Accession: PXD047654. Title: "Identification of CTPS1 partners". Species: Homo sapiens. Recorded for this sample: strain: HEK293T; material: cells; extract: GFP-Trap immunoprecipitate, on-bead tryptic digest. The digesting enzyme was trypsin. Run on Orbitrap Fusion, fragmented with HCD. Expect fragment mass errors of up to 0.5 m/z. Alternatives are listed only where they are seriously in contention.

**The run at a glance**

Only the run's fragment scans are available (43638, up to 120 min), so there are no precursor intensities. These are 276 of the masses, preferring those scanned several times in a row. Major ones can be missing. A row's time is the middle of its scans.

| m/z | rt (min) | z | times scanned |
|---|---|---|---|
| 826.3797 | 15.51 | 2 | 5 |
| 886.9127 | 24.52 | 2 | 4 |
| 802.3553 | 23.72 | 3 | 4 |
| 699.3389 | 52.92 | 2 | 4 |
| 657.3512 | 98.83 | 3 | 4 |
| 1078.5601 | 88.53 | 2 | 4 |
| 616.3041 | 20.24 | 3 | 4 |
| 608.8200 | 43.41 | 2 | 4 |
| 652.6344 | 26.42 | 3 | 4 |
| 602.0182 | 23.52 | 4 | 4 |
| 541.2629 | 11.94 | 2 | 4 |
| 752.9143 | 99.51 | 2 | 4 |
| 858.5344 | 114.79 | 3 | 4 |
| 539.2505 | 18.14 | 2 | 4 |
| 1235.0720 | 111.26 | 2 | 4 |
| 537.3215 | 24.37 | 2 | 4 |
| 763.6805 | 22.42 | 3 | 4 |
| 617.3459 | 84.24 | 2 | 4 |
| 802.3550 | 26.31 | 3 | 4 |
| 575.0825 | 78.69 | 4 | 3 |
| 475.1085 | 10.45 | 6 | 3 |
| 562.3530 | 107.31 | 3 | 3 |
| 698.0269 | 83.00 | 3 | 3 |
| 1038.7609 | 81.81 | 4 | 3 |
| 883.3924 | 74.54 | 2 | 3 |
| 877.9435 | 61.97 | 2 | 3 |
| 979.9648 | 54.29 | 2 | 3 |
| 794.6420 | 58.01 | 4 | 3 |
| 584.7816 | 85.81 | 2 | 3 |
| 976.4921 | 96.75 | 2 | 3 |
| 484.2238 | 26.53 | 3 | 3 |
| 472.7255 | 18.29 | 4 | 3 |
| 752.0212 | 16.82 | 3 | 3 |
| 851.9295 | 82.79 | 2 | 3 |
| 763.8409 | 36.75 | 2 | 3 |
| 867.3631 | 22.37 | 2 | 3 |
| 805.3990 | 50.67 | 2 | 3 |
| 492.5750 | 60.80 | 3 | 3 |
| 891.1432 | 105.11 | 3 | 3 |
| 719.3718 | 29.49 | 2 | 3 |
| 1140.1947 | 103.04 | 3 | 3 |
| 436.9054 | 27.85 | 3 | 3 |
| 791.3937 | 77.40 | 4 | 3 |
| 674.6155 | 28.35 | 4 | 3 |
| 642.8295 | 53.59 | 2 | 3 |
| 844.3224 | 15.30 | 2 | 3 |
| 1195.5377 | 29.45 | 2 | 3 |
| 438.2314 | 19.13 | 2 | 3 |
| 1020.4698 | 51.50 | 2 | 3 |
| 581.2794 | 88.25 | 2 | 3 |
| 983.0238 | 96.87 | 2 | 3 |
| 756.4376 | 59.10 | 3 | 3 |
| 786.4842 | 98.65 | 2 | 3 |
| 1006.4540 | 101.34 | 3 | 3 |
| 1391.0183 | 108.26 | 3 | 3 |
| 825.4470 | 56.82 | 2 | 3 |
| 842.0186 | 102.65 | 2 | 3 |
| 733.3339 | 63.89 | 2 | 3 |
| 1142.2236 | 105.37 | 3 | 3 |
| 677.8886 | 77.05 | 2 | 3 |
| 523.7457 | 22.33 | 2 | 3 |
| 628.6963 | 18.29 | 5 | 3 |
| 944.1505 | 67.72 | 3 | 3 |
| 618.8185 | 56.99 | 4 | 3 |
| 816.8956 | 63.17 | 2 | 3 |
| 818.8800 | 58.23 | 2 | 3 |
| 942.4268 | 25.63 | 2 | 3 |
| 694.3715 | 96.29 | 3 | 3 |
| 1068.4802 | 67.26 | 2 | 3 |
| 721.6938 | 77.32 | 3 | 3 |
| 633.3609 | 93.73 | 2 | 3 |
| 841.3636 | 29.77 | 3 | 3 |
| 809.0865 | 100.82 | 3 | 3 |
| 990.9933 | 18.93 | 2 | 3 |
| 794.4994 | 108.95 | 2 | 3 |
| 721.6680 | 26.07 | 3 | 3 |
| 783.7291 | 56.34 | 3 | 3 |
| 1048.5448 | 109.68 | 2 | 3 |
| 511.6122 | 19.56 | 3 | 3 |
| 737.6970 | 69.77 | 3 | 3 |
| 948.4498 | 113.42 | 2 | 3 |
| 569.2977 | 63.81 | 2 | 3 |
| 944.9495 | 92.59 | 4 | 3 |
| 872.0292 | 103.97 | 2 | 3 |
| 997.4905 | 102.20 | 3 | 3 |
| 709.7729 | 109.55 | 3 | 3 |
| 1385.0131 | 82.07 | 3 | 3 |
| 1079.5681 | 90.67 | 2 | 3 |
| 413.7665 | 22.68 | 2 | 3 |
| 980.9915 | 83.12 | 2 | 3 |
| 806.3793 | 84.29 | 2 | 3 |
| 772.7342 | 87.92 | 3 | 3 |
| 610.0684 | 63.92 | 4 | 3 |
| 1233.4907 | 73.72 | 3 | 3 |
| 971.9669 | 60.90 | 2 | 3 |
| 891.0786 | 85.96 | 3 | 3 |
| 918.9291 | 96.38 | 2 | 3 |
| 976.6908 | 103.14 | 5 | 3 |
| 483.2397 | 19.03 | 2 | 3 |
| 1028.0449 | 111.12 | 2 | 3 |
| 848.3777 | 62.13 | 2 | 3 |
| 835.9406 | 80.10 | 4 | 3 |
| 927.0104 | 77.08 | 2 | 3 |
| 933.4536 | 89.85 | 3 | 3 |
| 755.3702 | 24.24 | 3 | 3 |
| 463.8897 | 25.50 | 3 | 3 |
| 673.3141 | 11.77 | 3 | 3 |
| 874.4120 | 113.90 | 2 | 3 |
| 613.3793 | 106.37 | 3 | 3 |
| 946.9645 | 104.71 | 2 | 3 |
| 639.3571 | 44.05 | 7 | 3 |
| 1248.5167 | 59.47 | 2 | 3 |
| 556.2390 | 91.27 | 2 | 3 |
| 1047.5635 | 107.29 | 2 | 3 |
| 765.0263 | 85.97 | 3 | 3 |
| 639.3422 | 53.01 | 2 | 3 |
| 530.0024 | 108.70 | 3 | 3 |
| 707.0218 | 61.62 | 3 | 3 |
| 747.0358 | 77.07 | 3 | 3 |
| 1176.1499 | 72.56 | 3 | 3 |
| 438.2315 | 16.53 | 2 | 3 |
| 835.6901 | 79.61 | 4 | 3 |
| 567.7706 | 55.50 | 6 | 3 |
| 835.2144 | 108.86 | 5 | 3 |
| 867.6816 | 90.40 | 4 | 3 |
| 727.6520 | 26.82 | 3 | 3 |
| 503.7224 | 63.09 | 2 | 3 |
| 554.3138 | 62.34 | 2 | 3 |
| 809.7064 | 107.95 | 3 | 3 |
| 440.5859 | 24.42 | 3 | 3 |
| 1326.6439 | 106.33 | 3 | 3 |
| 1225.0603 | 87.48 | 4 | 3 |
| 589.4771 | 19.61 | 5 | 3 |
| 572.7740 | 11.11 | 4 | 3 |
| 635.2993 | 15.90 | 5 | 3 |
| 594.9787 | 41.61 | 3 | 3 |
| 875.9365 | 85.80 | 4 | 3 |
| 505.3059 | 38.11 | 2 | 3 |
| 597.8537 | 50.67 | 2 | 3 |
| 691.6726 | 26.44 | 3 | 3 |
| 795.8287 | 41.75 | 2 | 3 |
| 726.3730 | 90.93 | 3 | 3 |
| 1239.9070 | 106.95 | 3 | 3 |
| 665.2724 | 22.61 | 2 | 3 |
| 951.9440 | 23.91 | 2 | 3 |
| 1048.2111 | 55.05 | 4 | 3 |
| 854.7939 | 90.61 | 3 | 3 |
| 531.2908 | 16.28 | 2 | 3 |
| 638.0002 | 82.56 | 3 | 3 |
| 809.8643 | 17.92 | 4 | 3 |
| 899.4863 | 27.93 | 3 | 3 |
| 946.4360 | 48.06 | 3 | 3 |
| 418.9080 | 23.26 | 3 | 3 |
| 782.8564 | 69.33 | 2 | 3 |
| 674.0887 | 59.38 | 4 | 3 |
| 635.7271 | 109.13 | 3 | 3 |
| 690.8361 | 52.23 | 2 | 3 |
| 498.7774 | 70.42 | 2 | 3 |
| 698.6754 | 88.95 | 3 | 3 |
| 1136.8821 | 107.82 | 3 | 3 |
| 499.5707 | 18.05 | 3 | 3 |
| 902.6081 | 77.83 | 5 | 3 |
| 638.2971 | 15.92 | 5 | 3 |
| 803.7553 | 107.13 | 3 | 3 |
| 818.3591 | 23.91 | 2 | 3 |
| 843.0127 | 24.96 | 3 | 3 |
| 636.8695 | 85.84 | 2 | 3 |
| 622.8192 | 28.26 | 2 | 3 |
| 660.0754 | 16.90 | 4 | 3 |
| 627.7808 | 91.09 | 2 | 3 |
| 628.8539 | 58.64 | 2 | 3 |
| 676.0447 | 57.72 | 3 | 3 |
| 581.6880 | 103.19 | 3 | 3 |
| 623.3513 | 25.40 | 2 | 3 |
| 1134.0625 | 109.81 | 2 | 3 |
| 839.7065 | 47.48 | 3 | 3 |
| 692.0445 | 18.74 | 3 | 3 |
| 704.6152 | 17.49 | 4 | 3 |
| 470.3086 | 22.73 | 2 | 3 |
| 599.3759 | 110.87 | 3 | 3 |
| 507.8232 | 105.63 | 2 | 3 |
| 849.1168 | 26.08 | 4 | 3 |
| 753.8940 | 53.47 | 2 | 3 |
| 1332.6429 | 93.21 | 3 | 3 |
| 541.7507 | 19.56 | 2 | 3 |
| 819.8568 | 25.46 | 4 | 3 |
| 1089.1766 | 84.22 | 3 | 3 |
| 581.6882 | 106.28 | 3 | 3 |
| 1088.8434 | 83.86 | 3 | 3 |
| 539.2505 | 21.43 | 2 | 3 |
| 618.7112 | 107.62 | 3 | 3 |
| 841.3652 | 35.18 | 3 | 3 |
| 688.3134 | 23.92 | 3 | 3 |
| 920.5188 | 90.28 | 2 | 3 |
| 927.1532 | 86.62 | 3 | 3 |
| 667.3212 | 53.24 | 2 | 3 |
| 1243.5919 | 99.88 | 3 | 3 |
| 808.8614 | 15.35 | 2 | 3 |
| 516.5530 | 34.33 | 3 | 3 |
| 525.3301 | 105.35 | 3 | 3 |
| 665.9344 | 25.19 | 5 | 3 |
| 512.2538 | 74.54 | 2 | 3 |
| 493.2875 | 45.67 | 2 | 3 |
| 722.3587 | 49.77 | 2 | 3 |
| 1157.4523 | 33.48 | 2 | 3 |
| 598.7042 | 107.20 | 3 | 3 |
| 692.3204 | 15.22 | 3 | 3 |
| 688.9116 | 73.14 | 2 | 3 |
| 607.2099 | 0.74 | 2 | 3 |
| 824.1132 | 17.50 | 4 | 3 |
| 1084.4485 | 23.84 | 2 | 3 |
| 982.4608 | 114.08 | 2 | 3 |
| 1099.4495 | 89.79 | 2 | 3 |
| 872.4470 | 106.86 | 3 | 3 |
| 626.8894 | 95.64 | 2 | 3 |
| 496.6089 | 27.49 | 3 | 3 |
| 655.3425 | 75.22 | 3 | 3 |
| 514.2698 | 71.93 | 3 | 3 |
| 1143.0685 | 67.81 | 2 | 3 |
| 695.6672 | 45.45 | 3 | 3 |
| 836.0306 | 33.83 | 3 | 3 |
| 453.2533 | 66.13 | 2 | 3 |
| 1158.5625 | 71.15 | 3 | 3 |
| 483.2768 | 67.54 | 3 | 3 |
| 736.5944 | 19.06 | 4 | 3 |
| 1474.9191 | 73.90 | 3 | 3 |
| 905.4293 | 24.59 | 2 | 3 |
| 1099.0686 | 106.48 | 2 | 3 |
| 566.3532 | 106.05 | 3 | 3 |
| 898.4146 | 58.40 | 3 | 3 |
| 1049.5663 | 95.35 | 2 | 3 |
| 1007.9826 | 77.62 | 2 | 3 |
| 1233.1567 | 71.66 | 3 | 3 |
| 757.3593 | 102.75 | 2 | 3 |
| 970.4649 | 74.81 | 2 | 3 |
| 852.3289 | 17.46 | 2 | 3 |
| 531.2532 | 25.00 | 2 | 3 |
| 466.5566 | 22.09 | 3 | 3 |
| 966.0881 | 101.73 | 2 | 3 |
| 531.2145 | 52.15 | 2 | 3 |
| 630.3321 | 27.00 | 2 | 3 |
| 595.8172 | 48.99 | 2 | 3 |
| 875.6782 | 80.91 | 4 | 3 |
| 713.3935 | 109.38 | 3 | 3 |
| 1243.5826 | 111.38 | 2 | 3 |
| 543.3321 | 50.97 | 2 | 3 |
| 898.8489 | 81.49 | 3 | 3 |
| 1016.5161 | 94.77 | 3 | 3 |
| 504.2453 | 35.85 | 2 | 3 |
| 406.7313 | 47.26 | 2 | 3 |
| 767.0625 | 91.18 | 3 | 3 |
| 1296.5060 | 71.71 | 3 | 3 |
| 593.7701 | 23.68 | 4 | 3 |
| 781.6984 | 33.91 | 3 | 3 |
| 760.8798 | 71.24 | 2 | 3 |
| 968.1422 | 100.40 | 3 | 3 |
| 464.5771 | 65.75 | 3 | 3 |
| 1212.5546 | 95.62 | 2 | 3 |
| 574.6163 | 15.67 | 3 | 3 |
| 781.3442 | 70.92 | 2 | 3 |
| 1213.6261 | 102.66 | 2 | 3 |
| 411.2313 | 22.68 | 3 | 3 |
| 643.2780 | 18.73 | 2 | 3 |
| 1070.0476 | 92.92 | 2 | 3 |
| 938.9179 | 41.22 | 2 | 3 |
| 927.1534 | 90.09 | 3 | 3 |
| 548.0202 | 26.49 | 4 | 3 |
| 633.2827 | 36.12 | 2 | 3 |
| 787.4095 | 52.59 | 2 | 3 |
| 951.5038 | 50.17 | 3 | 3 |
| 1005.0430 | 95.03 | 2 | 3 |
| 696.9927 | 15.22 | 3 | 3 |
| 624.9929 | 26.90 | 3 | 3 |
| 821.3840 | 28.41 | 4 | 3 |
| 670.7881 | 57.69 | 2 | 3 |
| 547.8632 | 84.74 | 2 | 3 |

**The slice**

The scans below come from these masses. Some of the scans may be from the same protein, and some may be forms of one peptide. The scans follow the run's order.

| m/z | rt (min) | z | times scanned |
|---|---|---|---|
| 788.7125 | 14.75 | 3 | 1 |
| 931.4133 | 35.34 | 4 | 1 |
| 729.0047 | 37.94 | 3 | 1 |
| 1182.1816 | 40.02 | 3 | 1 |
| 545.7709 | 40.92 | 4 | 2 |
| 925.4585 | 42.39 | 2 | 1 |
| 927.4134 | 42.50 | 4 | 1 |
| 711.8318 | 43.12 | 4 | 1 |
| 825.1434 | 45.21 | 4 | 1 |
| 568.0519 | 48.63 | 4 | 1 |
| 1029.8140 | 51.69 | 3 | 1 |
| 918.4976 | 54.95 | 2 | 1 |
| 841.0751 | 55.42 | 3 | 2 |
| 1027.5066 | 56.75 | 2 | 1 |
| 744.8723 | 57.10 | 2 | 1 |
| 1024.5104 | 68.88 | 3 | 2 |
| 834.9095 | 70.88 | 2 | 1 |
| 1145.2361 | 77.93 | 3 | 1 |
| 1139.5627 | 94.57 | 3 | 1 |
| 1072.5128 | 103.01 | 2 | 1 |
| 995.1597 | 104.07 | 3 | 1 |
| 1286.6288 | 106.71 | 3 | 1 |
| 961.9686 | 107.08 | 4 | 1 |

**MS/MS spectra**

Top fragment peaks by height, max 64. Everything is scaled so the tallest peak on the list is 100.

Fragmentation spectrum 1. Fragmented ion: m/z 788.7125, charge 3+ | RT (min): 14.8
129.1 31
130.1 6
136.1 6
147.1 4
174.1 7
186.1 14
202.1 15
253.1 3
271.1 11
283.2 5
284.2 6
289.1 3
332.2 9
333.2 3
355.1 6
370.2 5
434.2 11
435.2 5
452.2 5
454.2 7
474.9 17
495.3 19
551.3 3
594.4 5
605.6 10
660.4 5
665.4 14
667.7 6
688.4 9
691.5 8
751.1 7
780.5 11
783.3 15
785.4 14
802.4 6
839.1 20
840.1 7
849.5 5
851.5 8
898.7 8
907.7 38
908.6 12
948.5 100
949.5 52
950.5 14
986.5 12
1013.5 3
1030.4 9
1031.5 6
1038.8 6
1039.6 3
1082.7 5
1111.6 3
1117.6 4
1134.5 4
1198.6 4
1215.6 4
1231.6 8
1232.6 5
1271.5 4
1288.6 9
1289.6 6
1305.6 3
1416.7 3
Peak annotations: 129.1 = y1-H2O, 136.1 = Imm-Y, 147.1 = y1, 174.1 = a2, 202.1 = b2, 271.1 = b3-H2O, 289.1 = b3, 332.2 = y3, 434.2 = b4-H2O, 452.2 = b4, 474.9 = y9^2, 495.3 = y4, 551.3 = b5, 594.4 = y5, 605.6 = y18^3, 660.4 = a6, 665.4 = y6, 688.4 = b6, 780.5 = y7, 785.4 = b8-NH3, 802.4 = b8, 839.1 = y17^2, 851.5 = y8, 907.7 = y18^2, 948.5 = y9, 949.5 = y9 M+1, 1013.5 = b10-NH3, 1030.4 = b10, 1031.5 = b10 M+1, 1038.8 = y20^2, 1117.6 = b11, 1231.6 = b12, 1232.6 = b12 M+1, 1271.5 = b13-NH3, 1288.6 = b13, 1289.6 = b13 M+1, 1416.7 = b14
Sequence: NSSYVHGGLDSNGKPADAVYGQK (very strong)
Source protein: Ras GTPase-activating protein-binding protein 1 (G3BP1, Q13283)

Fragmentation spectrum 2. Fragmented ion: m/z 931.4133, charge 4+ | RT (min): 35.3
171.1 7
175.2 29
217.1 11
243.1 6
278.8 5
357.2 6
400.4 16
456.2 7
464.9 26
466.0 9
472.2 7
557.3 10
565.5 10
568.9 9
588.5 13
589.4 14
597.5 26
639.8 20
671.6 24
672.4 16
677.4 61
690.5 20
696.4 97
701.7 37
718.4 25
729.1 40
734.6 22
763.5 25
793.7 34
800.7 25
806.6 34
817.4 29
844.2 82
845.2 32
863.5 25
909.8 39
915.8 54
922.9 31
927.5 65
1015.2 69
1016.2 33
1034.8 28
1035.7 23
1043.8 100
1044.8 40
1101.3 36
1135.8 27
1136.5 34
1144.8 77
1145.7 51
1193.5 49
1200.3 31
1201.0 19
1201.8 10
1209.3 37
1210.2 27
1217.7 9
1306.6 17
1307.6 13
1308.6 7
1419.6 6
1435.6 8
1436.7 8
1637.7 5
Peak annotations: 175.2 = y1, 217.1 = b2, 278.8 = y4^2, 357.2 = y5^2, 400.4 = y6^2 or b7-H2O^2, 464.9 = y7^2, 568.9 = b10^2, 588.5 = b11-H2O^2, 589.4 = a5, 597.5 = b11^2, 677.4 = y17^3, 696.4 = y18^3, 718.4 = b6 or b13^2, 729.1 = y12^2, 734.6 = y19^3, 763.5 = y20^3, 793.7 = y13^2, 806.6 = y21^3, 817.4 = b7, 844.2 = y14^2 or y22^3, 863.5 = y23^3, 1015.2 = y17^2, 1043.8 = y18^2, 1101.3 = y19^2, 1135.8 = y20-H2O^2, 1136.5 = b10, 1144.8 = y20^2, 1193.5 = b11, 1200.3 = y21-H2O^2, 1209.3 = y21^2, 1306.6 = b12, 1307.6 = b12 M+1, 1435.6 = b13, 1436.7 = b13 M+1, 1637.7 = b15
Sequence: TDEDRTVM[Oxidation]DGGLESDGPNMTENGLEDESRPQRR (very strong)
Source protein: RNA-binding protein FXR2 (FXR2, P51116)

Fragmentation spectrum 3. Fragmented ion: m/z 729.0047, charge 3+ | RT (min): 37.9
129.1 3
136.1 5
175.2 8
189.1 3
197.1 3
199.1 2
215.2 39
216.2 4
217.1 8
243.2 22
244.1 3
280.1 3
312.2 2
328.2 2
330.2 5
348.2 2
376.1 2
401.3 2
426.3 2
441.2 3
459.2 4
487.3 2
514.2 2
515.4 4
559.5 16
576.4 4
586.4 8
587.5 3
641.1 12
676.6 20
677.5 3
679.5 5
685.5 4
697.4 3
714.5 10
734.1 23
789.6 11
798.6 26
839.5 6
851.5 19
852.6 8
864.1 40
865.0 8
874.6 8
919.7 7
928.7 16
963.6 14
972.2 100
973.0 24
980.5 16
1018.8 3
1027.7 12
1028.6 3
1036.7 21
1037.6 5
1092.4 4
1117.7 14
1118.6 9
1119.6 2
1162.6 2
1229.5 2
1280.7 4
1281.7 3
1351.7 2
Peak annotations: 136.1 = Imm-Y, 175.2 = y1, 215.2 = a2, 243.2 = b2, 312.2 = b3-H2O, 330.2 = b3, 401.3 = y3, 441.2 = b4-H2O, 459.2 = b4, 515.4 = y4, 559.5 = y9^2, 586.4 = y5, 587.5 = y5 M+1, 641.1 = y10^2, 676.6 = y11^2, 697.4 = y6-NH3, 714.5 = y6, 734.1 = y12^2, 789.6 = y13-H2O^2, 798.6 = y13^2, 851.5 = y7, 852.6 = y7 M+1, 864.1 = y14^2, 928.7 = y15^2, 972.2 = y16^2, 980.5 = y8, 1027.7 = y17-H2O^2, 1036.7 = y17^2, 1117.7 = y9, 1118.6 = y9 M+1, 1280.7 = y10, 1281.7 = y10 M+1, 1351.7 = y11
Sequence: LESEMEDAYHEHQANLLR (very strong)
Source protein: Splicing factor, proline- and glutamine-rich (SFPQ, P23246)

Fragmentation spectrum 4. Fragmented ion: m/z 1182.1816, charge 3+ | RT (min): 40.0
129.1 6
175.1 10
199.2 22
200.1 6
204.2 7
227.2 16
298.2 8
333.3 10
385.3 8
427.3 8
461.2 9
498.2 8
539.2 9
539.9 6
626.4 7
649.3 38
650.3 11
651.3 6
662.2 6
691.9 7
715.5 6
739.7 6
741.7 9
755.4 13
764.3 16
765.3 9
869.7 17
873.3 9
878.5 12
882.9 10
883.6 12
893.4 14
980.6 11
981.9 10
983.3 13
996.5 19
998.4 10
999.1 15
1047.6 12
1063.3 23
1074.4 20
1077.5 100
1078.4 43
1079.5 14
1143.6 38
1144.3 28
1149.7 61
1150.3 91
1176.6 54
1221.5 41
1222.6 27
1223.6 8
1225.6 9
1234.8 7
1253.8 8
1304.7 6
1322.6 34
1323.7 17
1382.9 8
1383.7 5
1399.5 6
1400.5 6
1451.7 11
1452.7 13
Peak annotations: 175.1 = y1, 199.2 = a2, 227.2 = b2, 298.2 = b3, 333.3 = y3, 427.3 = b4, 461.2 = y4, 498.2 = b5, 539.2 = y10^2, 626.4 = b6, 649.3 = y6, 650.3 = y6 M+1, 662.2 = y13^2, 691.9 = b12^2, 741.7 = b20^3, 755.4 = b7, 764.3 = y7, 765.3 = y7 M+1, 869.7 = b17-H3PO4^2, 883.6 = b8, 893.4 = y8, 980.6 = y9, 983.3 = b18^2, 996.5 = y18^2 or b9, 998.4 = b19-H3PO4^2, 1047.6 = b19^2, 1063.3 = b20-H3PO4^2, 1077.5 = y10, 1078.4 = y10 M+1, 1149.7 = precursor-H3PO4^3, 1221.5 = y12, 1222.6 = y12 M+1, 1225.6 = b23-H2O^2, 1234.8 = b23^2, 1253.8 = b11, 1304.7 = y13-H2O, 1322.6 = y13, 1323.7 = y13 M+1, 1399.5 = b27-H3PO4^2, 1451.7 = y14
Sequence: LIAEAKEKLQEEGGGS[Phospho]DEEETGSPSEDGMQSAR (strong)
Source protein: Periodic tryptophan protein 1 homolog (PWP1, Q13610)

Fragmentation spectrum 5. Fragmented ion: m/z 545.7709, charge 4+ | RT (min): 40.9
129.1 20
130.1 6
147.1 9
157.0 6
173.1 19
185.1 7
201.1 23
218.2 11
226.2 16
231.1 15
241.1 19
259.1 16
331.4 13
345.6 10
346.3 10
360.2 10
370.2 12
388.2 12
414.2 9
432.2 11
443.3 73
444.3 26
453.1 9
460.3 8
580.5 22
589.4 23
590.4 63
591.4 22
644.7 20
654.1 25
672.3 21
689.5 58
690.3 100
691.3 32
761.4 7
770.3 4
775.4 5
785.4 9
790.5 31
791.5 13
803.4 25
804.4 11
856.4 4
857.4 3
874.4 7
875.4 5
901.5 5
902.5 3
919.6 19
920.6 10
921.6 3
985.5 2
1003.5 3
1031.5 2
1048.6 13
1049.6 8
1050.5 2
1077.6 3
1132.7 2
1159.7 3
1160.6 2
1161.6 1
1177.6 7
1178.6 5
Peak annotations: 129.1 = y1-H2O, 147.1 = y1, 185.1 = b2-H2O, 201.1 = y2-NH3, 218.2 = y2, 345.6 = b6^2 or y6^2, 346.3 = y3, 414.2 = b4-H2O, 432.2 = b4, 443.3 = y4, 444.3 = y4 M+1, 460.3 = y8^2 or y12^3, 580.5 = y10-H2O^2, 589.4 = y10^2, 590.4 = y5, 591.4 = y5 M+1, 654.1 = y11^2, 672.3 = b6-H2O, 689.5 = y6, 690.3 = b6, 691.3 = b6 M+1, 775.4 = a7, 785.4 = b7-H2O, 790.5 = y7, 791.5 = y7 M+1, 803.4 = b7, 804.4 = b7 M+1, 856.4 = b8-H2O, 874.4 = b8, 875.4 = b8 M+1, 901.5 = y8-H2O, 902.5 = y8-H2O M+1, 919.6 = y8, 920.6 = y8 M+1, 985.5 = b9-H2O, 1003.5 = b9, 1031.5 = y9-NH3, 1048.6 = y9, 1049.6 = y9 M+1, 1132.7 = b10, 1159.7 = y10-H2O, 1177.6 = y10, 1178.6 = y10 M+1
Sequence: SDKTEEIAEEEETVFPKAK (very strong)
Source protein: Nucleolar RNA helicase 2 (DDX21, Q9NR30)

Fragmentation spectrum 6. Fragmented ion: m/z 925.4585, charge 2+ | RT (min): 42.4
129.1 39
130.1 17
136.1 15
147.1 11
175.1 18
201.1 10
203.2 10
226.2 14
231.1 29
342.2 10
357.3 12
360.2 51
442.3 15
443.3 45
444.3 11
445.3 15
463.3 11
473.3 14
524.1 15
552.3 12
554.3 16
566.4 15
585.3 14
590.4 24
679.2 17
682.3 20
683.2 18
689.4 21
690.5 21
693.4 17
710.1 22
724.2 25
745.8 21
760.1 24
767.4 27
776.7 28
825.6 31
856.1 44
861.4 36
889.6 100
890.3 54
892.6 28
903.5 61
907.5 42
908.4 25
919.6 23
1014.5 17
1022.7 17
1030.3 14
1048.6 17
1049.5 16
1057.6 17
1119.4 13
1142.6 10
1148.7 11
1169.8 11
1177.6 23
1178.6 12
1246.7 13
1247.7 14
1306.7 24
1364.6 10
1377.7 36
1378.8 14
Compared with scan 5, the neutral mass is about 330.15 Da lighter. Recurring here: scan 5's y1, y4, y5, y8, y9 and y10. Shifted by that mass: that scan's b6 to 360.2 (b3 here), b7 to 473.3 (b4 here).
Peak annotations: 129.1 = y1-H2O, 147.1 = y1, 201.1 = y2-NH3, 203.2 = a2, 231.1 = b2, 342.2 = b3-H2O, 360.2 = b3, 443.3 = y4, 444.3 = y4 M+1, 445.3 = a4, 473.3 = b4, 590.4 = y5, 689.4 = y6 or y12^2, 919.6 = y8, 1048.6 = y9, 1177.6 = y10, 1178.6 = y10 M+1, 1306.7 = y11, 1377.7 = y12, 1378.8 = y12 M+1
Sequence: TEEIAEEEETVFPKAK (very strong)
Source protein: Nucleolar RNA helicase 2 (DDX21, Q9NR30)

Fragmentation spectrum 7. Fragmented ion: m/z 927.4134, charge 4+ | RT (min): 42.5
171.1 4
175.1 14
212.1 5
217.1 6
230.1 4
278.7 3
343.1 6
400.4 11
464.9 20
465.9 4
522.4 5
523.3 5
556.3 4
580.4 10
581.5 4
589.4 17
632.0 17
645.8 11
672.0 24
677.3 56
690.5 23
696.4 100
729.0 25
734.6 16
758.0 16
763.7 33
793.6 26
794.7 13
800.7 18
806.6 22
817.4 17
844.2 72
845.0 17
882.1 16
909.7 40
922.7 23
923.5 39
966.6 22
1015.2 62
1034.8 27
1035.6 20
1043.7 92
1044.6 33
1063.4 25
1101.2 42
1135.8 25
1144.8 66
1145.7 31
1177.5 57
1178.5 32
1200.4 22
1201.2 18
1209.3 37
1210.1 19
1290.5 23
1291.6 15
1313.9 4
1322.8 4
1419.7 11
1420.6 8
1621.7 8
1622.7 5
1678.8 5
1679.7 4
Against scan 2, this peptide measures about 16.00 Da lighter. The peaks in common include that scan's y17^3, y18^3, y19^2, y19^3, y20^2, y20^3, y21^2 and y21^3. Moved by the same mass, divided by the ion's charge: scan 2's b11 to 1177.5, b11^2 to 589.4, b12 to 1290.5, b13 to 1419.7, b15 to 1621.7.
Peak annotations: 175.1 = y1, 217.1 = b2, 230.1 = y3^2, 278.7 = y4^2, 400.4 = y6^2 or b7-H2O^2, 464.9 = y7^2, 522.4 = y8^2, 556.3 = y4, 589.4 = b11^2, 645.8 = b12^2, 672.0 = y11^2, 677.3 = y17^3, 696.4 = y18^3, 729.0 = y12^2, 734.6 = y19^3, 763.7 = y20^3, 793.6 = y13^2, 806.6 = y21^3, 817.4 = b7, 844.2 = y14^2 or y22^3, 882.1 = y24^3, 909.7 = y15^2, 966.6 = y16^2, 1015.2 = y17^2, 1043.7 = y18^2 or y8, 1063.4 = b9, 1101.2 = y19^2, 1135.8 = y20-H2O^2, 1144.8 = y20^2, 1177.5 = b11, 1178.5 = b11 M+1, 1209.3 = y21^2, 1290.5 = b12, 1291.6 = b12 M+1, 1322.8 = y24^2, 1419.7 = b13, 1420.6 = b13 M+1, 1621.7 = b15, 1622.7 = b15 M+1, 1678.8 = b16
Sequence: TDEDRTVMDGGLESDGPNMTENGLEDESRPQRR (very strong)
Source protein: RNA-binding protein FXR2 (FXR2, P51116)

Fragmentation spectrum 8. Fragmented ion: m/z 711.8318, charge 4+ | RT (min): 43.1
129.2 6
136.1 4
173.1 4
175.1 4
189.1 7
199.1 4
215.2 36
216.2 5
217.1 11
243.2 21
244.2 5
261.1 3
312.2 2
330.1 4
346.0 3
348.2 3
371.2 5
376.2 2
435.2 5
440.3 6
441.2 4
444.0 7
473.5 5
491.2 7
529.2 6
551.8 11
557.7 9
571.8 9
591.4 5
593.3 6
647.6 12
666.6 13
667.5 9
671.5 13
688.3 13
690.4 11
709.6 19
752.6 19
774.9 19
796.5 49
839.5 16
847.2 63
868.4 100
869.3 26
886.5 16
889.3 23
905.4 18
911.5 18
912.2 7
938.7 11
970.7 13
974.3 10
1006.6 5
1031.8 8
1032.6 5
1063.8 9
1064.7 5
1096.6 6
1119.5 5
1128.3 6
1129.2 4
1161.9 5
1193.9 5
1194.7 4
Against scan 3, the neutral mass is about 659.31 Da heavier. The peaks in common include scan 3's b2, b3 and y1. Shifted by that mass, divided by the ion's charge: that scan's y9^2 to 889.3 (y14^2 here), y10^2 to 970.7 (y15^2 here), y12^2 to 1063.8 (y17^2 here), y13^2 to 1128.3 (y18^2 here).
Peak annotations: 136.1 = Imm-Y, 175.1 = y1, 215.2 = a2, 243.2 = b2, 312.2 = b3-H2O, 330.1 = b3, 435.2 = y3, 557.7 = b14^3, 647.6 = y15^3, 709.6 = y17^3, 752.6 = y18^3, 796.5 = y19^3, 839.5 = y20^3, 868.4 = y21^3, 889.3 = y14^2, 905.4 = b8, 911.5 = y22^3, 970.7 = y15^2, 1063.8 = y17^2, 1128.3 = y18^2
Sequence: LESEMEDAYHEHQANLLRQDLM[Oxidation]R (very strong)
Source protein: Splicing factor, proline- and glutamine-rich (SFPQ, P23246)

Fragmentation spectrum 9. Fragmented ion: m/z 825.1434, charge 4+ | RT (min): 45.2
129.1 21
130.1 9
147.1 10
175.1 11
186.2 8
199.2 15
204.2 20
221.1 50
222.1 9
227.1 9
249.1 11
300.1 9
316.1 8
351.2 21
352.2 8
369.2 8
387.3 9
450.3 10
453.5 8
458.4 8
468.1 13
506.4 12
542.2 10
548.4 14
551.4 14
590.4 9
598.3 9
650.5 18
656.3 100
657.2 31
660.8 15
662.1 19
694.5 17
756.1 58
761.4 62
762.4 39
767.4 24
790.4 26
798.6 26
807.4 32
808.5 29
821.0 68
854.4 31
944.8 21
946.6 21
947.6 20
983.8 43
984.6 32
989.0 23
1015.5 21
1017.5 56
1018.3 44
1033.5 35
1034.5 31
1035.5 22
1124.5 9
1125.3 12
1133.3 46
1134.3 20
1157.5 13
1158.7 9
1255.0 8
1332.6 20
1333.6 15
Peak annotations: 129.1 = y1-H2O, 147.1 = y1, 186.2 = y2-H2O, 204.2 = y2, 221.1 = a2, 249.1 = b2, 351.2 = y3, 450.3 = y4, 468.1 = b9^2, 551.4 = y5, 656.3 = y19^3, 694.5 = y20^3, 756.1 = y22^3, 767.4 = y7, 790.4 = b7, 821.0 = precursor-H2O^4, 854.4 = y8, 983.8 = y19^2, 1015.5 = b10-H2O, 1017.5 = y30^3, 1033.5 = b10, 1133.3 = y22^2, 1157.5 = y11, 1158.7 = y11 M+1, 1255.0 = y25^2, 1332.6 = b13, 1333.6 = b13 M+1
Sequence: TFSDTTHGSVPSDPLGRADKASDTSSETVFGK (strong)
Source protein: Leucine zipper protein 1 (LUZP1, Q86V48)

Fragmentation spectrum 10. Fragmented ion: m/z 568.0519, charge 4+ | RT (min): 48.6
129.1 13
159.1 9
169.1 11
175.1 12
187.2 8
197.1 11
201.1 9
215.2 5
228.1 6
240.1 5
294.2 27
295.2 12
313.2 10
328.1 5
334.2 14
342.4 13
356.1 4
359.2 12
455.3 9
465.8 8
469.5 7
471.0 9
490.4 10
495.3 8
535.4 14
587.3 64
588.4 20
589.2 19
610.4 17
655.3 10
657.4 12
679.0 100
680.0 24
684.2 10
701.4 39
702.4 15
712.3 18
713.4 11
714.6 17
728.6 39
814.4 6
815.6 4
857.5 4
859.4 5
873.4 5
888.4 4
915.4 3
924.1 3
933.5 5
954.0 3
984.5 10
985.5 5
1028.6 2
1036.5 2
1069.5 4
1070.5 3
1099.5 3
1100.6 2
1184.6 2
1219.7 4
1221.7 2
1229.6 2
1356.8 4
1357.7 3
Peak annotations: 175.1 = y1, 240.1 = b2-H2O, 294.2 = y5^2, 359.2 = y3, 490.4 = y4, 535.4 = b10^2, 587.3 = y5, 588.4 = y5 M+1, 679.0 = b13^2, 684.2 = y6-NH3, 701.4 = y6, 702.4 = y6 M+1, 714.6 = y20^3, 728.6 = b14^2, 814.4 = y7, 873.4 = b8, 933.5 = y17-H2O^2, 1028.6 = y9, 1069.5 = b10, 1070.5 = b10 M+1, 1099.5 = y10, 1100.6 = y10 M+1, 1356.8 = b13, 1357.7 = b13 M+1
Sequence: KEAGTKEEPVTADVINPMALR (very strong)
Source protein: U4/U6.U5 tri-snRNP-associated protein 1 (SART1, O43290)

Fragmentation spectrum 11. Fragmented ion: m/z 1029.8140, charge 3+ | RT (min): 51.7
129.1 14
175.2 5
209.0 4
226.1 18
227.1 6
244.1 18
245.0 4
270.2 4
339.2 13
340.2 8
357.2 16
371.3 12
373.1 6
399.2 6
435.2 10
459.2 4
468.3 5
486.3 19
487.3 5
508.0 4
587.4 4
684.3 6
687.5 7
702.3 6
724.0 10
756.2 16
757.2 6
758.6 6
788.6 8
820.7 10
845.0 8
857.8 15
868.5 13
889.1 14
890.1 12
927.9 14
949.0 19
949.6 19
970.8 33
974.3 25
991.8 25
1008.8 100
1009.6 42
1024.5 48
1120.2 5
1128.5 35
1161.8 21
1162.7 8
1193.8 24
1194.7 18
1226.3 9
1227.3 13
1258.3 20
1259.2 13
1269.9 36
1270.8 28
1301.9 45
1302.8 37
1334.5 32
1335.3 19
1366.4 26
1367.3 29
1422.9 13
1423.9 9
Relative to scan 8, the neutral mass is about 243.12 Da heavier. Shared peaks include that scan's y1, y3, y14^2 and y15^2. Moved by the same mass: that scan's b2 to 486.3 (b4 here).
Peak annotations: 175.2 = y1, 226.1 = b2-H2O, 244.1 = b2, 339.2 = b3-H2O, 357.2 = b3, 435.2 = y3, 468.3 = b4-H2O, 486.3 = b4, 487.3 = b4 M+1, 684.3 = b6-H2O, 687.5 = y11^2, 702.3 = b6, 756.2 = y12^2, 820.7 = y13^2, 857.8 = b14^2, 889.1 = y14^2, 970.8 = y15^2, 991.8 = y24^3, 1193.8 = y19^2, 1258.3 = y20^2, 1269.9 = b21^2, 1301.9 = y21^2, 1366.4 = y22^2, 1422.9 = y23^2
Sequence: DKLESEMEDAYHEHQANLLRQDLM[Oxidation]R (very strong)
Source protein: Splicing factor, proline- and glutamine-rich (SFPQ, P23246)

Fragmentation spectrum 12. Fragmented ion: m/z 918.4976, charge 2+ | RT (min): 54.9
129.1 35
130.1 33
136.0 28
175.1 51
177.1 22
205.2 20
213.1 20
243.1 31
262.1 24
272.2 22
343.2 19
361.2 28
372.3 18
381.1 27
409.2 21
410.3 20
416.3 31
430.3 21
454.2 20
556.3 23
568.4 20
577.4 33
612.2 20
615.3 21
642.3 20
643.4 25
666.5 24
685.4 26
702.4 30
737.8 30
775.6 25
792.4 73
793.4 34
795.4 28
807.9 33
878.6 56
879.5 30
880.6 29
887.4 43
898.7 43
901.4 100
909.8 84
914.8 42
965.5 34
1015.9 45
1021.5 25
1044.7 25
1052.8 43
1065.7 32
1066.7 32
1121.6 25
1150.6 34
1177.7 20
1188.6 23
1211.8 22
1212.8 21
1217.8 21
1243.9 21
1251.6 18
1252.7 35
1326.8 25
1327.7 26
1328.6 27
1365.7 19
Peak annotations: 175.1 = y1, 177.1 = a2, 205.2 = b2, 343.2 = b3-H2O, 361.2 = b3, 416.3 = y4, 685.4 = y7-NH3, 702.4 = y7, 795.4 = a8, 909.8 = precursor-H2O^2, 914.8 = y9, 1177.7 = a12, 1188.6 = b12-NH3, 1217.8 = y12
Sequence: GFRNGSFGVLVATNVAAR (strong)
Source protein: Nucleolar RNA helicase 2 (DDX21, Q9NR30)

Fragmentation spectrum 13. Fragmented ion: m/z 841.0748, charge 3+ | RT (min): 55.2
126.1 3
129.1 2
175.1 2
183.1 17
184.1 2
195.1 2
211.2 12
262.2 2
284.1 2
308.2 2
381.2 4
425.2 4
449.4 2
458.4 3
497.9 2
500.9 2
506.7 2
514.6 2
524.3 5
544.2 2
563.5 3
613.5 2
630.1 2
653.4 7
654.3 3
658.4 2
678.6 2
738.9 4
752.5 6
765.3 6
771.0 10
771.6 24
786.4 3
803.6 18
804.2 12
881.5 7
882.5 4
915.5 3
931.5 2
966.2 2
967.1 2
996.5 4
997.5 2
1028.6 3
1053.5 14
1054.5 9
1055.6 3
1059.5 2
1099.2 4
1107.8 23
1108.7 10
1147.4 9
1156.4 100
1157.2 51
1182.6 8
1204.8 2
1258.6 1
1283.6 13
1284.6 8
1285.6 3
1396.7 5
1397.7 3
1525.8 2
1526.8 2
Peak annotations: 175.1 = y1, 183.1 = a2, 211.2 = b2, 262.2 = y2, 308.2 = b3, 425.2 = y3, 458.4 = b5-H2O, 524.3 = y4, 653.4 = y5, 654.3 = y5 M+1, 752.5 = y6, 771.0 = y20^3, 803.6 = y21^3, 881.5 = y7, 882.5 = y7 M+1, 966.2 = y16^2, 1053.5 = y9, 1054.5 = y9 M+1, 1107.8 = y19^2, 1147.4 = y20-H2O^2, 1156.4 = y20^2, 1182.6 = y10, 1204.8 = y21^2, 1283.6 = y11, 1284.6 = y11 M+1, 1396.7 = y12, 1397.7 = y12 M+1
Sequence: LPPPADYNKEITEGDEVEVYSR (very strong)
Source protein: RNA-binding protein FXR2 (FXR2, P51116)

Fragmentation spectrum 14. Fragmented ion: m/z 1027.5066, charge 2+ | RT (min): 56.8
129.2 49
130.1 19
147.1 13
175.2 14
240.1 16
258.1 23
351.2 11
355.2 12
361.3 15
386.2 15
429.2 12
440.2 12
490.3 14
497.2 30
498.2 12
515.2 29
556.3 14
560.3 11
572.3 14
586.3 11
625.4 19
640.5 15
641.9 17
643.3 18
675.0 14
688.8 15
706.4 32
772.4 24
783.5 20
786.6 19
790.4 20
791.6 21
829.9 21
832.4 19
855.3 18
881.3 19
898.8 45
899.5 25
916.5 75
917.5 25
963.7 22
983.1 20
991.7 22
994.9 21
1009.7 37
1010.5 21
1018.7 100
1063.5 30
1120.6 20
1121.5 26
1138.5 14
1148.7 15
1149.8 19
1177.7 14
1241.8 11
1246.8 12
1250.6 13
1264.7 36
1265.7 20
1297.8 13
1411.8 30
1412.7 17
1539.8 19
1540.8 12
Peak annotations: 129.2 = y1-H2O, 147.1 = y1, 240.1 = b2-H2O, 258.1 = b2, 361.3 = y3, 386.2 = b3, 490.3 = y4, 497.2 = b4-H2O, 515.2 = b4, 572.3 = b5, 643.3 = b6, 675.0 = b12^2, 706.4 = y6, 772.4 = b7-H2O, 790.4 = b7, 898.8 = y16^2, 916.5 = y8, 917.5 = y8 M+1, 1018.7 = precursor-H2O^2, 1063.5 = y9, 1120.6 = b10-H2O, 1121.5 = b10-NH3, 1138.5 = b10, 1177.7 = y10, 1264.7 = y11, 1265.7 = y11 M+1, 1411.8 = y12, 1412.7 = y12 M+1, 1539.8 = y14, 1540.8 = y14 M+1
Sequence: EQKEGAFSNFPISEETIK (very strong)
Source protein: Nucleolar RNA helicase 2 (DDX21, Q9NR30) (or a close relative)

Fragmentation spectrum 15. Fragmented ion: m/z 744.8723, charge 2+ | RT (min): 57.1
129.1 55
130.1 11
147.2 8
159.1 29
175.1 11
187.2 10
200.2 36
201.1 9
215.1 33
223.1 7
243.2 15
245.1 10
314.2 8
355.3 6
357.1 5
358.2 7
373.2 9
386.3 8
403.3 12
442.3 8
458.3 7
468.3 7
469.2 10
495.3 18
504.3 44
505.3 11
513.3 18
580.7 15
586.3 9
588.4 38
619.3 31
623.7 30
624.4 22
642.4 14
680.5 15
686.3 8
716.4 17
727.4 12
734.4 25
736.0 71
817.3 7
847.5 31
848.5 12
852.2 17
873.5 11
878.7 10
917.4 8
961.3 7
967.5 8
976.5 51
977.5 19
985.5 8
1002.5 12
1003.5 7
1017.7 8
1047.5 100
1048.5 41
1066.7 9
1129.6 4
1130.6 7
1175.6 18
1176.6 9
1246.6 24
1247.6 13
Peak annotations: 175.1 = y1, 215.1 = a2, 243.2 = b2, 314.2 = b3, 386.3 = y3-NH3, 403.3 = y3, 442.3 = b4, 495.3 = b5-H2O, 504.3 = y4, 505.3 = y4 M+1, 513.3 = b5, 588.4 = y10^2, 619.3 = y5, 623.7 = y11^2, 624.4 = b6-H2O, 642.4 = b6, 680.5 = y12^2, 727.4 = a7, 734.4 = y6, 736.0 = precursor-H2O^2, 847.5 = y7, 848.5 = y7 M+1, 967.5 = b9-H2O, 976.5 = y8, 977.5 = y8 M+1, 985.5 = b9, 1047.5 = y9, 1048.5 = y9 M+1, 1175.6 = y10, 1176.6 = y10 M+1, 1246.6 = y11, 1247.6 = y11 M+1
Sequence: EIAKAELDDTPMR (very strong)
Source protein: Splicing factor, proline- and glutamine-rich (SFPQ, P23246)

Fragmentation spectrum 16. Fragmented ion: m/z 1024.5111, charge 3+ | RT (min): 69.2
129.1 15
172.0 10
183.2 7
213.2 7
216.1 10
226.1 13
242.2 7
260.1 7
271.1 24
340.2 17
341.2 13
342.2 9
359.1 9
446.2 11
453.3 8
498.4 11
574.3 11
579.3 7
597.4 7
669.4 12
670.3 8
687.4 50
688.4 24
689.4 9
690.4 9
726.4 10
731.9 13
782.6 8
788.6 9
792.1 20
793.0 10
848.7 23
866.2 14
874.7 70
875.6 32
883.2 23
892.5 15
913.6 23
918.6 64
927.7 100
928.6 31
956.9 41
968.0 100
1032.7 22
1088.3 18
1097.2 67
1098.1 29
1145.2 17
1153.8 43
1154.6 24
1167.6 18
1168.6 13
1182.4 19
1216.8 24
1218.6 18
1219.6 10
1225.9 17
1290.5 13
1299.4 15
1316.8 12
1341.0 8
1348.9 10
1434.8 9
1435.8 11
Peak annotations: 242.2 = b3-H2O, 260.1 = b3, 359.1 = b4, 446.2 = b5, 574.3 = b6, 669.4 = b7-H2O, 687.4 = b7, 688.4 = b7 M+1, 731.9 = b22^3, 788.6 = b24^3, 792.1 = b16^2, 848.7 = b17^2, 883.2 = b18-H2O^2, 918.6 = b19-H2O^2, 927.7 = b19^2, 956.9 = b29^3, 1032.7 = b21^2, 1088.3 = b22-H2O^2, 1097.2 = b22^2, 1153.8 = b23^2 or b12, 1182.4 = b24^2, 1216.8 = b25-H2O^2, 1218.6 = y12, 1219.6 = y12 M+1, 1225.9 = b25^2, 1299.4 = b26^2, 1348.9 = b27^2, 1435.8 = b15-H2O
Sequence: GDSVSKLPKGPSENGELSAPLELGSM[Oxidation]VNGVS (very strong)
Source protein: RNA-binding protein FXR2 (FXR2, P51116)

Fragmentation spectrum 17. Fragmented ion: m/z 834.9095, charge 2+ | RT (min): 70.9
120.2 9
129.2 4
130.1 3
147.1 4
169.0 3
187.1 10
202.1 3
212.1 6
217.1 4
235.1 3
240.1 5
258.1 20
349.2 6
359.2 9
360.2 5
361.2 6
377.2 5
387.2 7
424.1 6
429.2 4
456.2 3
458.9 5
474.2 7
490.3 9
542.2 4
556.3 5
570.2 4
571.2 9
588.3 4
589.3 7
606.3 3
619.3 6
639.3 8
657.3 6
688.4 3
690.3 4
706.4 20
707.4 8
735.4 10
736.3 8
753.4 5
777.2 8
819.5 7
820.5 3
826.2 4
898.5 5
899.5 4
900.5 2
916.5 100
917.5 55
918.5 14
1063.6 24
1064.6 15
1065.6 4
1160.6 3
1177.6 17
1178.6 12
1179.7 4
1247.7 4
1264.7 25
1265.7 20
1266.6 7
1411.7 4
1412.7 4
Against scan 14, the neutral mass is about 385.19 Da lighter. Recurring here: that scan's y3, y4, y6, y8, y9, y10, y11 and y12. Shifted by that mass: that scan's b5 to 187.1 (b2 here), b6 to 258.1 (b3 here), b10 to 753.4 (b7 here).
Peak annotations: 120.2 = Imm-F, 129.2 = y1-H2O, 147.1 = y1, 169.0 = b2-H2O, 187.1 = b2, 240.1 = b3-H2O, 258.1 = b3, 361.2 = y3, 377.2 = a4, 387.2 = b4-H2O, 458.9 = y8^2, 474.2 = b5-H2O, 490.3 = y4, 588.3 = b6-H2O, 589.3 = b6-NH3, 606.3 = b6, 619.3 = y5, 688.4 = y6-H2O, 706.4 = y6, 707.4 = y6 M+1, 735.4 = b7-H2O, 753.4 = b7, 819.5 = y7, 820.5 = y7 M+1, 898.5 = y8-H2O, 916.5 = y8, 917.5 = y8 M+1, 1063.6 = y9, 1064.6 = y9 M+1, 1160.6 = y10-NH3, 1177.6 = y10, 1178.6 = y10 M+1, 1247.7 = y11-NH3, 1264.7 = y11, 1265.7 = y11 M+1, 1411.7 = y12, 1412.7 = y12 M+1
Sequence: EGAFSNFPISEETIK (very strong)
Source protein: Nucleolar RNA helicase 2 (DDX21, Q9NR30) (or a close relative)

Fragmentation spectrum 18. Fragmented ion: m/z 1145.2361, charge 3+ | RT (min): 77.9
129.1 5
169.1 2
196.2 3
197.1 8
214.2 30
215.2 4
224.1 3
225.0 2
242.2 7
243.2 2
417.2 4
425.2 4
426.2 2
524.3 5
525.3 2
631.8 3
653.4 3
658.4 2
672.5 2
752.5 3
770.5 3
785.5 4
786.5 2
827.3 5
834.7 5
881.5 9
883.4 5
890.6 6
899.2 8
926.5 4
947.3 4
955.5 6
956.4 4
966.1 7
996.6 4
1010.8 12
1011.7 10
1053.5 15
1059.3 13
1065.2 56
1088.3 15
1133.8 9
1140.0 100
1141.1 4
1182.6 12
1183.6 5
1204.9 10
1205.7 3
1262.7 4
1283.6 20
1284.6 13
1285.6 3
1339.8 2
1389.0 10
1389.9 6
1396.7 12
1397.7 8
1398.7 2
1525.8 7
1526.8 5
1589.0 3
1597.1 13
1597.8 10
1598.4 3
Relative to scan 13, the neutral mass is about 912.48 Da heavier. The peaks in common include that scan's y6, y7, y9, y10, y11, y12, y16^2 and y21^2.
Peak annotations: 214.2 = a2, 224.1 = b2-H2O, 242.2 = b2, 425.2 = y3, 524.3 = y4, 653.4 = y5, 658.4 = b6, 752.5 = y6, 881.5 = y7, 966.1 = y16^2, 996.6 = y8, 1010.8 = b18-H2O^2, 1053.5 = y9, 1065.2 = y28^3, 1182.6 = y10, 1183.6 = y10 M+1, 1204.9 = y21^2, 1283.6 = y11, 1284.6 = y11 M+1, 1389.0 = y24^2, 1396.7 = y12, 1397.7 = y12 M+1, 1525.8 = y13, 1526.8 = y13 M+1, 1597.1 = y28^2
Sequence: QIPFGDVRLPPPADYNKEITEGDEVEVYSR (very strong)
Source protein: RNA-binding protein FXR2 (FXR2, P51116)

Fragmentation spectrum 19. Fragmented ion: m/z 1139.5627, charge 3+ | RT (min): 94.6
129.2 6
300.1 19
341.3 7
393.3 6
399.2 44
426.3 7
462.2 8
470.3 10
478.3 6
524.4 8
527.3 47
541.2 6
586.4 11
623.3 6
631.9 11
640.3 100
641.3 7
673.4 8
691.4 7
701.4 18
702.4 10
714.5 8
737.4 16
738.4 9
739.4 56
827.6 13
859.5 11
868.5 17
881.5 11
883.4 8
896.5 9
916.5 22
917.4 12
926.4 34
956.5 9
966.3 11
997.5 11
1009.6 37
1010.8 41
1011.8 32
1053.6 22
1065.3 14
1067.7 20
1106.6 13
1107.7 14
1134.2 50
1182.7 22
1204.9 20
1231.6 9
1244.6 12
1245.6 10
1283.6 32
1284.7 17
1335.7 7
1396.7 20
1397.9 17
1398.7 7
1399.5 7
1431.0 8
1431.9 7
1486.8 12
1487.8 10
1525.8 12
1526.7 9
Compared with scan 18, this peptide measures about 17.02 Da lighter. Shared peaks include that scan's y7, y9, y11, y12, y13, y16^2, y21^2 and y28^3.
Peak annotations: 524.4 = y4, 527.3 = y9^2, 623.3 = b6-H2O, 827.6 = y14^2, 868.5 = a8, 881.5 = y7, 896.5 = b8, 926.4 = y24^3, 966.3 = y16^2, 1009.6 = b9, 1010.8 = b18^2, 1053.6 = y9, 1065.3 = y28^3, 1067.7 = b19^2, 1106.6 = b10, 1107.7 = y19^2, 1182.7 = y10 or b21^2, 1204.9 = y21^2, 1283.6 = y11, 1284.7 = y11 M+1, 1396.7 = y12, 1397.9 = y12 M+1, 1486.8 = b14, 1487.8 = b14 M+1, 1525.8 = y13, 1526.7 = y13 M+1
Sequence: [Gln->pyro-Glu]-QIPFGDVRLPPPADYNKEITEGDEVEVYSR (strong)
Source protein: RNA-binding protein FXR2 (FXR2, P51116)

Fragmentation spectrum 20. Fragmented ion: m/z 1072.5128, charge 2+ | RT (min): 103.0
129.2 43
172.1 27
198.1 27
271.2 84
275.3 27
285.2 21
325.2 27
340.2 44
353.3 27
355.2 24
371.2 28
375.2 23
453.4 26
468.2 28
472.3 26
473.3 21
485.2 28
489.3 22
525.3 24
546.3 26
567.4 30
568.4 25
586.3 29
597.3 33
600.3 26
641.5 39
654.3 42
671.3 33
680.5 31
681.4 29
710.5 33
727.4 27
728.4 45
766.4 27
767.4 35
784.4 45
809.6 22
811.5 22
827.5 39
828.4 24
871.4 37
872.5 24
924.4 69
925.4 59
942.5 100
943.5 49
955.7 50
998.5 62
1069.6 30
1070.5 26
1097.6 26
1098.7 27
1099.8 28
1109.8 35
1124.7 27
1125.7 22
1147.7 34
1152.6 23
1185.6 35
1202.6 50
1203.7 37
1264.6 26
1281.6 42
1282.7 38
Peak annotations: 353.3 = b4-H2O, 371.2 = b4, 468.2 = b5-NH3, 485.2 = b5, 525.3 = b6-NH3, 654.3 = b7-NH3, 671.3 = b7, 766.4 = b8-H2O, 767.4 = b8-NH3, 784.4 = b8, 871.4 = b9, 872.5 = b9 M+1, 924.4 = b10-H2O, 942.5 = b10, 943.5 = b10 M+1, 1152.6 = b12, 1202.6 = y12, 1203.7 = y12 M+1, 1264.6 = b13-NH3, 1281.6 = b13, 1282.7 = b13 M+1
Sequence: GPSENGELSAPLELGSMVNGVS (strong)
Source protein: RNA-binding protein FXR2 (FXR2, P51116)

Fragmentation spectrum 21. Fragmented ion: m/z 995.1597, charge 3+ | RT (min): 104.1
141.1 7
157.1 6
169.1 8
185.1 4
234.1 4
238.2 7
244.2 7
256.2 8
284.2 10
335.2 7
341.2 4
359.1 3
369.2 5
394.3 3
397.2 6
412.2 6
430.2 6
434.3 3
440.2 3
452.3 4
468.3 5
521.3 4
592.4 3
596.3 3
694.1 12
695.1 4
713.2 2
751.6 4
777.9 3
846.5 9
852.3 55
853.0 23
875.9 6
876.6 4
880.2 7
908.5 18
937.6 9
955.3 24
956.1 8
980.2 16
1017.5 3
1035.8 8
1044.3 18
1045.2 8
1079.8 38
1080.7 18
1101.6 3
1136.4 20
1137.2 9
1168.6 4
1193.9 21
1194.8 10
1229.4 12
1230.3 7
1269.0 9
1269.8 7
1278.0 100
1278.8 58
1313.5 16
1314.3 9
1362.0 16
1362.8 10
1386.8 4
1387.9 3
Peak annotations: 157.1 = b2-H2O, 244.2 = b3-H2O, 335.2 = y3, 341.2 = b4-H2O, 359.1 = b4, 412.2 = b5-H2O, 430.2 = b5, 434.3 = y4, 521.3 = y5, 592.4 = y6, 694.1 = y12^2, 713.2 = b8, 751.6 = y13^2, 852.3 = y23^3, 875.9 = y24^3, 880.2 = y15^2, 908.5 = y25^3, 937.6 = y26^3, 980.2 = y17^2, 1044.3 = y18^2, 1079.8 = y19^2, 1101.6 = b21^2, 1136.4 = y20^2, 1193.9 = y21^2, 1229.4 = y22^2, 1269.0 = y23-H2O^2 or y23-NH3^2, 1278.0 = y23^2, 1313.5 = y24^2, 1362.0 = y25^2, 1386.8 = y12, 1387.9 = y12 M+1
Sequence: SSSPAPADIAQTVQEDLRTFSW[Trp->Kynurenin]ASVTSK (moderate)
Source protein: Ras GTPase-activating protein-binding protein 1 (G3BP1, Q13283), if the peptide is right

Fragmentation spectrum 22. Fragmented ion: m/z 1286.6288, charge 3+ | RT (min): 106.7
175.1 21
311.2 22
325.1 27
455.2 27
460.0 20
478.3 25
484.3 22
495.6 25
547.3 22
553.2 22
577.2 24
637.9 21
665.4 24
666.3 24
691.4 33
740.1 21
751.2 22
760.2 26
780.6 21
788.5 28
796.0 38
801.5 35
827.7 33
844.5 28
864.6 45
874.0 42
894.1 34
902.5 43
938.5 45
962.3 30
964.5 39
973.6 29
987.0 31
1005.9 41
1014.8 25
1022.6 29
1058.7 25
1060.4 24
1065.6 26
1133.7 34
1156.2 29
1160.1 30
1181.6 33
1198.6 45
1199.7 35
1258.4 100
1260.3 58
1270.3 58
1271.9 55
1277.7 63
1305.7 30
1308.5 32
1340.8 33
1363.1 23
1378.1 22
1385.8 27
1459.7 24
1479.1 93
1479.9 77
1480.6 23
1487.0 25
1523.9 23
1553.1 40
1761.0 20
Peak annotations: 175.1 = y1, 325.1 = b4-H2O, 460.0 = y4, 478.3 = a5, 577.2 = b6, 788.5 = b8, 801.5 = y7, 1260.3 = y23^2, 1305.7 = y11, 1308.5 = y24^2, 1459.7 = y13, 1479.1 = y27^2, 1523.9 = b15
Sequence: AGVDYAPNLPPFPSPADVKETMTPGYPQ[Deamidated]DLDIIDGR (moderate); alternatively AGVDYAPNLPPFPSPADVKETMTPGYPQDLDIIDGR selected as M+1 (very weak)
Deamidation and a 13C precursor both add about 1 Da.
Source protein: Tensin-3 (TNS3, Q68CZ2), if the peptide is right

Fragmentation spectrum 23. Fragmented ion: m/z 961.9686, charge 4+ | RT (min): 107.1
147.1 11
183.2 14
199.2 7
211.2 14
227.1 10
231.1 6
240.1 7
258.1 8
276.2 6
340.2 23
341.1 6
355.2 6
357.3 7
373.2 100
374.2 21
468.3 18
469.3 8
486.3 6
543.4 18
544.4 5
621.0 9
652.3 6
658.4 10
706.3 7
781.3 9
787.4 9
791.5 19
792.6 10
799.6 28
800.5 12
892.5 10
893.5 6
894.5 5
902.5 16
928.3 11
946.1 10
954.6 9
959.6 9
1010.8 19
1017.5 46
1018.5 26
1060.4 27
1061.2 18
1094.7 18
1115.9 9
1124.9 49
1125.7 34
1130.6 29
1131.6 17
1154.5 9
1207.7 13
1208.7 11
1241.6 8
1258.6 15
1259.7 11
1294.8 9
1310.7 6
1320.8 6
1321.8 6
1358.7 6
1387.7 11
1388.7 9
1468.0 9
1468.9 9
Peak annotations: 147.1 = y1, 258.1 = y2-H2O, 276.2 = y2, 355.2 = y3-H2O, 373.2 = y3, 374.2 = y3 M+1, 468.3 = y4-H2O, 486.3 = y4, 543.4 = y5, 544.4 = y5 M+1, 658.4 = y6, 781.3 = b5, 787.4 = y7, 799.6 = y14^2, 902.5 = y8, 928.3 = b6, 1010.8 = b16^2 or y18-H2O^2, 1017.5 = y9, 1018.5 = y9 M+1, 1060.4 = b17^2, 1124.9 = b18^2, 1130.6 = y10, 1131.6 = y10 M+1, 1154.5 = b8, 1241.6 = y11-NH3, 1258.6 = y11, 1259.7 = y11 M+1, 1387.7 = y12, 1388.7 = y12 M+1
Sequence: C[Glutathione]SEGVFLLTTTPRPVIVEPLEQLDDEDGLPEK (strong)
Source protein: Splicing factor, proline- and glutamine-rich (SFPQ, P23246)

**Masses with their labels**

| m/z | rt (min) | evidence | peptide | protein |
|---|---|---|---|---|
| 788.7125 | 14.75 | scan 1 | NSSYVHGGLDSNGKPADAVYGQK | G3BP1 |
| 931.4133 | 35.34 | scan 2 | TDEDRTVM[Oxidation]DGGLESDGPNMTENGLEDESRPQRR | FXR2 |
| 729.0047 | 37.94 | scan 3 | LESEMEDAYHEHQANLLR | SFPQ |
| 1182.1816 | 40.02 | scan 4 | LIAEAKEKLQEEGGGS[Phospho]DEEETGSPSEDGMQSAR | PWP1 |
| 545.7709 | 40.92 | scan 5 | SDKTEEIAEEEETVFPKAK | DDX21 |
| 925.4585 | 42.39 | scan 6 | TEEIAEEEETVFPKAK | DDX21 |
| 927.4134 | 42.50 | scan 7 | TDEDRTVMDGGLESDGPNMTENGLEDESRPQRR | FXR2 |
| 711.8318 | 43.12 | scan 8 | LESEMEDAYHEHQANLLRQDLM[Oxidation]R | SFPQ |
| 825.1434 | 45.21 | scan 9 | TFSDTTHGSVPSDPLGRADKASDTSSETVFGK | LUZP1 |
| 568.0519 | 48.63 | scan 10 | KEAGTKEEPVTADVINPMALR | SART1 |
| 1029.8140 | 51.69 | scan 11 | DKLESEMEDAYHEHQANLLRQDLM[Oxidation]R | SFPQ |
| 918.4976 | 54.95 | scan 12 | GFRNGSFGVLVATNVAAR | DDX21 |
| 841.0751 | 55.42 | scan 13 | LPPPADYNKEITEGDEVEVYSR | FXR2 |
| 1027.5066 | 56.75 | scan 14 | EQKEGAFSNFPISEETIK | DDX21 (or a close relative) |
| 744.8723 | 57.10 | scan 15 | EIAKAELDDTPMR | SFPQ |
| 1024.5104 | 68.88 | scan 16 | GDSVSKLPKGPSENGELSAPLELGSM[Oxidation]VNGVS | FXR2 |
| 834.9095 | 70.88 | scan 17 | EGAFSNFPISEETIK | DDX21 (or a close relative) |
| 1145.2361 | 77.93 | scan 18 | QIPFGDVRLPPPADYNKEITEGDEVEVYSR | FXR2 |
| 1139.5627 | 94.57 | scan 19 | [Gln->pyro-Glu]-QIPFGDVRLPPPADYNKEITEGDEVEVYSR | FXR2 |
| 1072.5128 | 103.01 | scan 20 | GPSENGELSAPLELGSMVNGVS | FXR2 |
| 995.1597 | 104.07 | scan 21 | SSSPAPADIAQTVQEDLRTFSW[Trp->Kynurenin]ASVTSK (uncertain) | G3BP1, if the peptide is right |
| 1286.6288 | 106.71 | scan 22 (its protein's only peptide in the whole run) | AGVDYAPNLPPFPSPADVKETMTPGYPQ[Deamidated]DLDIIDGR (uncertain) | TNS3, if the peptide is right (rests on one peptide) |
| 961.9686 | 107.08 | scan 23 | C[Glutathione]SEGVFLLTTTPRPVIVEPLEQLDDEDGLPEK | SFPQ |

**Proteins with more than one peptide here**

- Scans 2, 7, 13, 16, 18, 19 and 20: 5 peptides of RNA-binding protein FXR2 (FXR2, P51116). These scans cover residues 51-80, 553-585 and 643-673 of its 673 residues.
- Scans 3, 8, 11, 15 and 23: 5 peptides of Splicing factor, proline- and glutamine-rich (SFPQ, P23246). These scans cover residues 346-358, 431-462 and 517-541 of its 707 residues.
- Scans 5, 6, 12, 14 and 17: 5 peptides of Nucleolar RNA helicase 2 (DDX21, Q9NR30). These scans cover residues 38-56, 182-199 and 482-499 of its 783 residues. 2 of the peptides could also come from a close relative.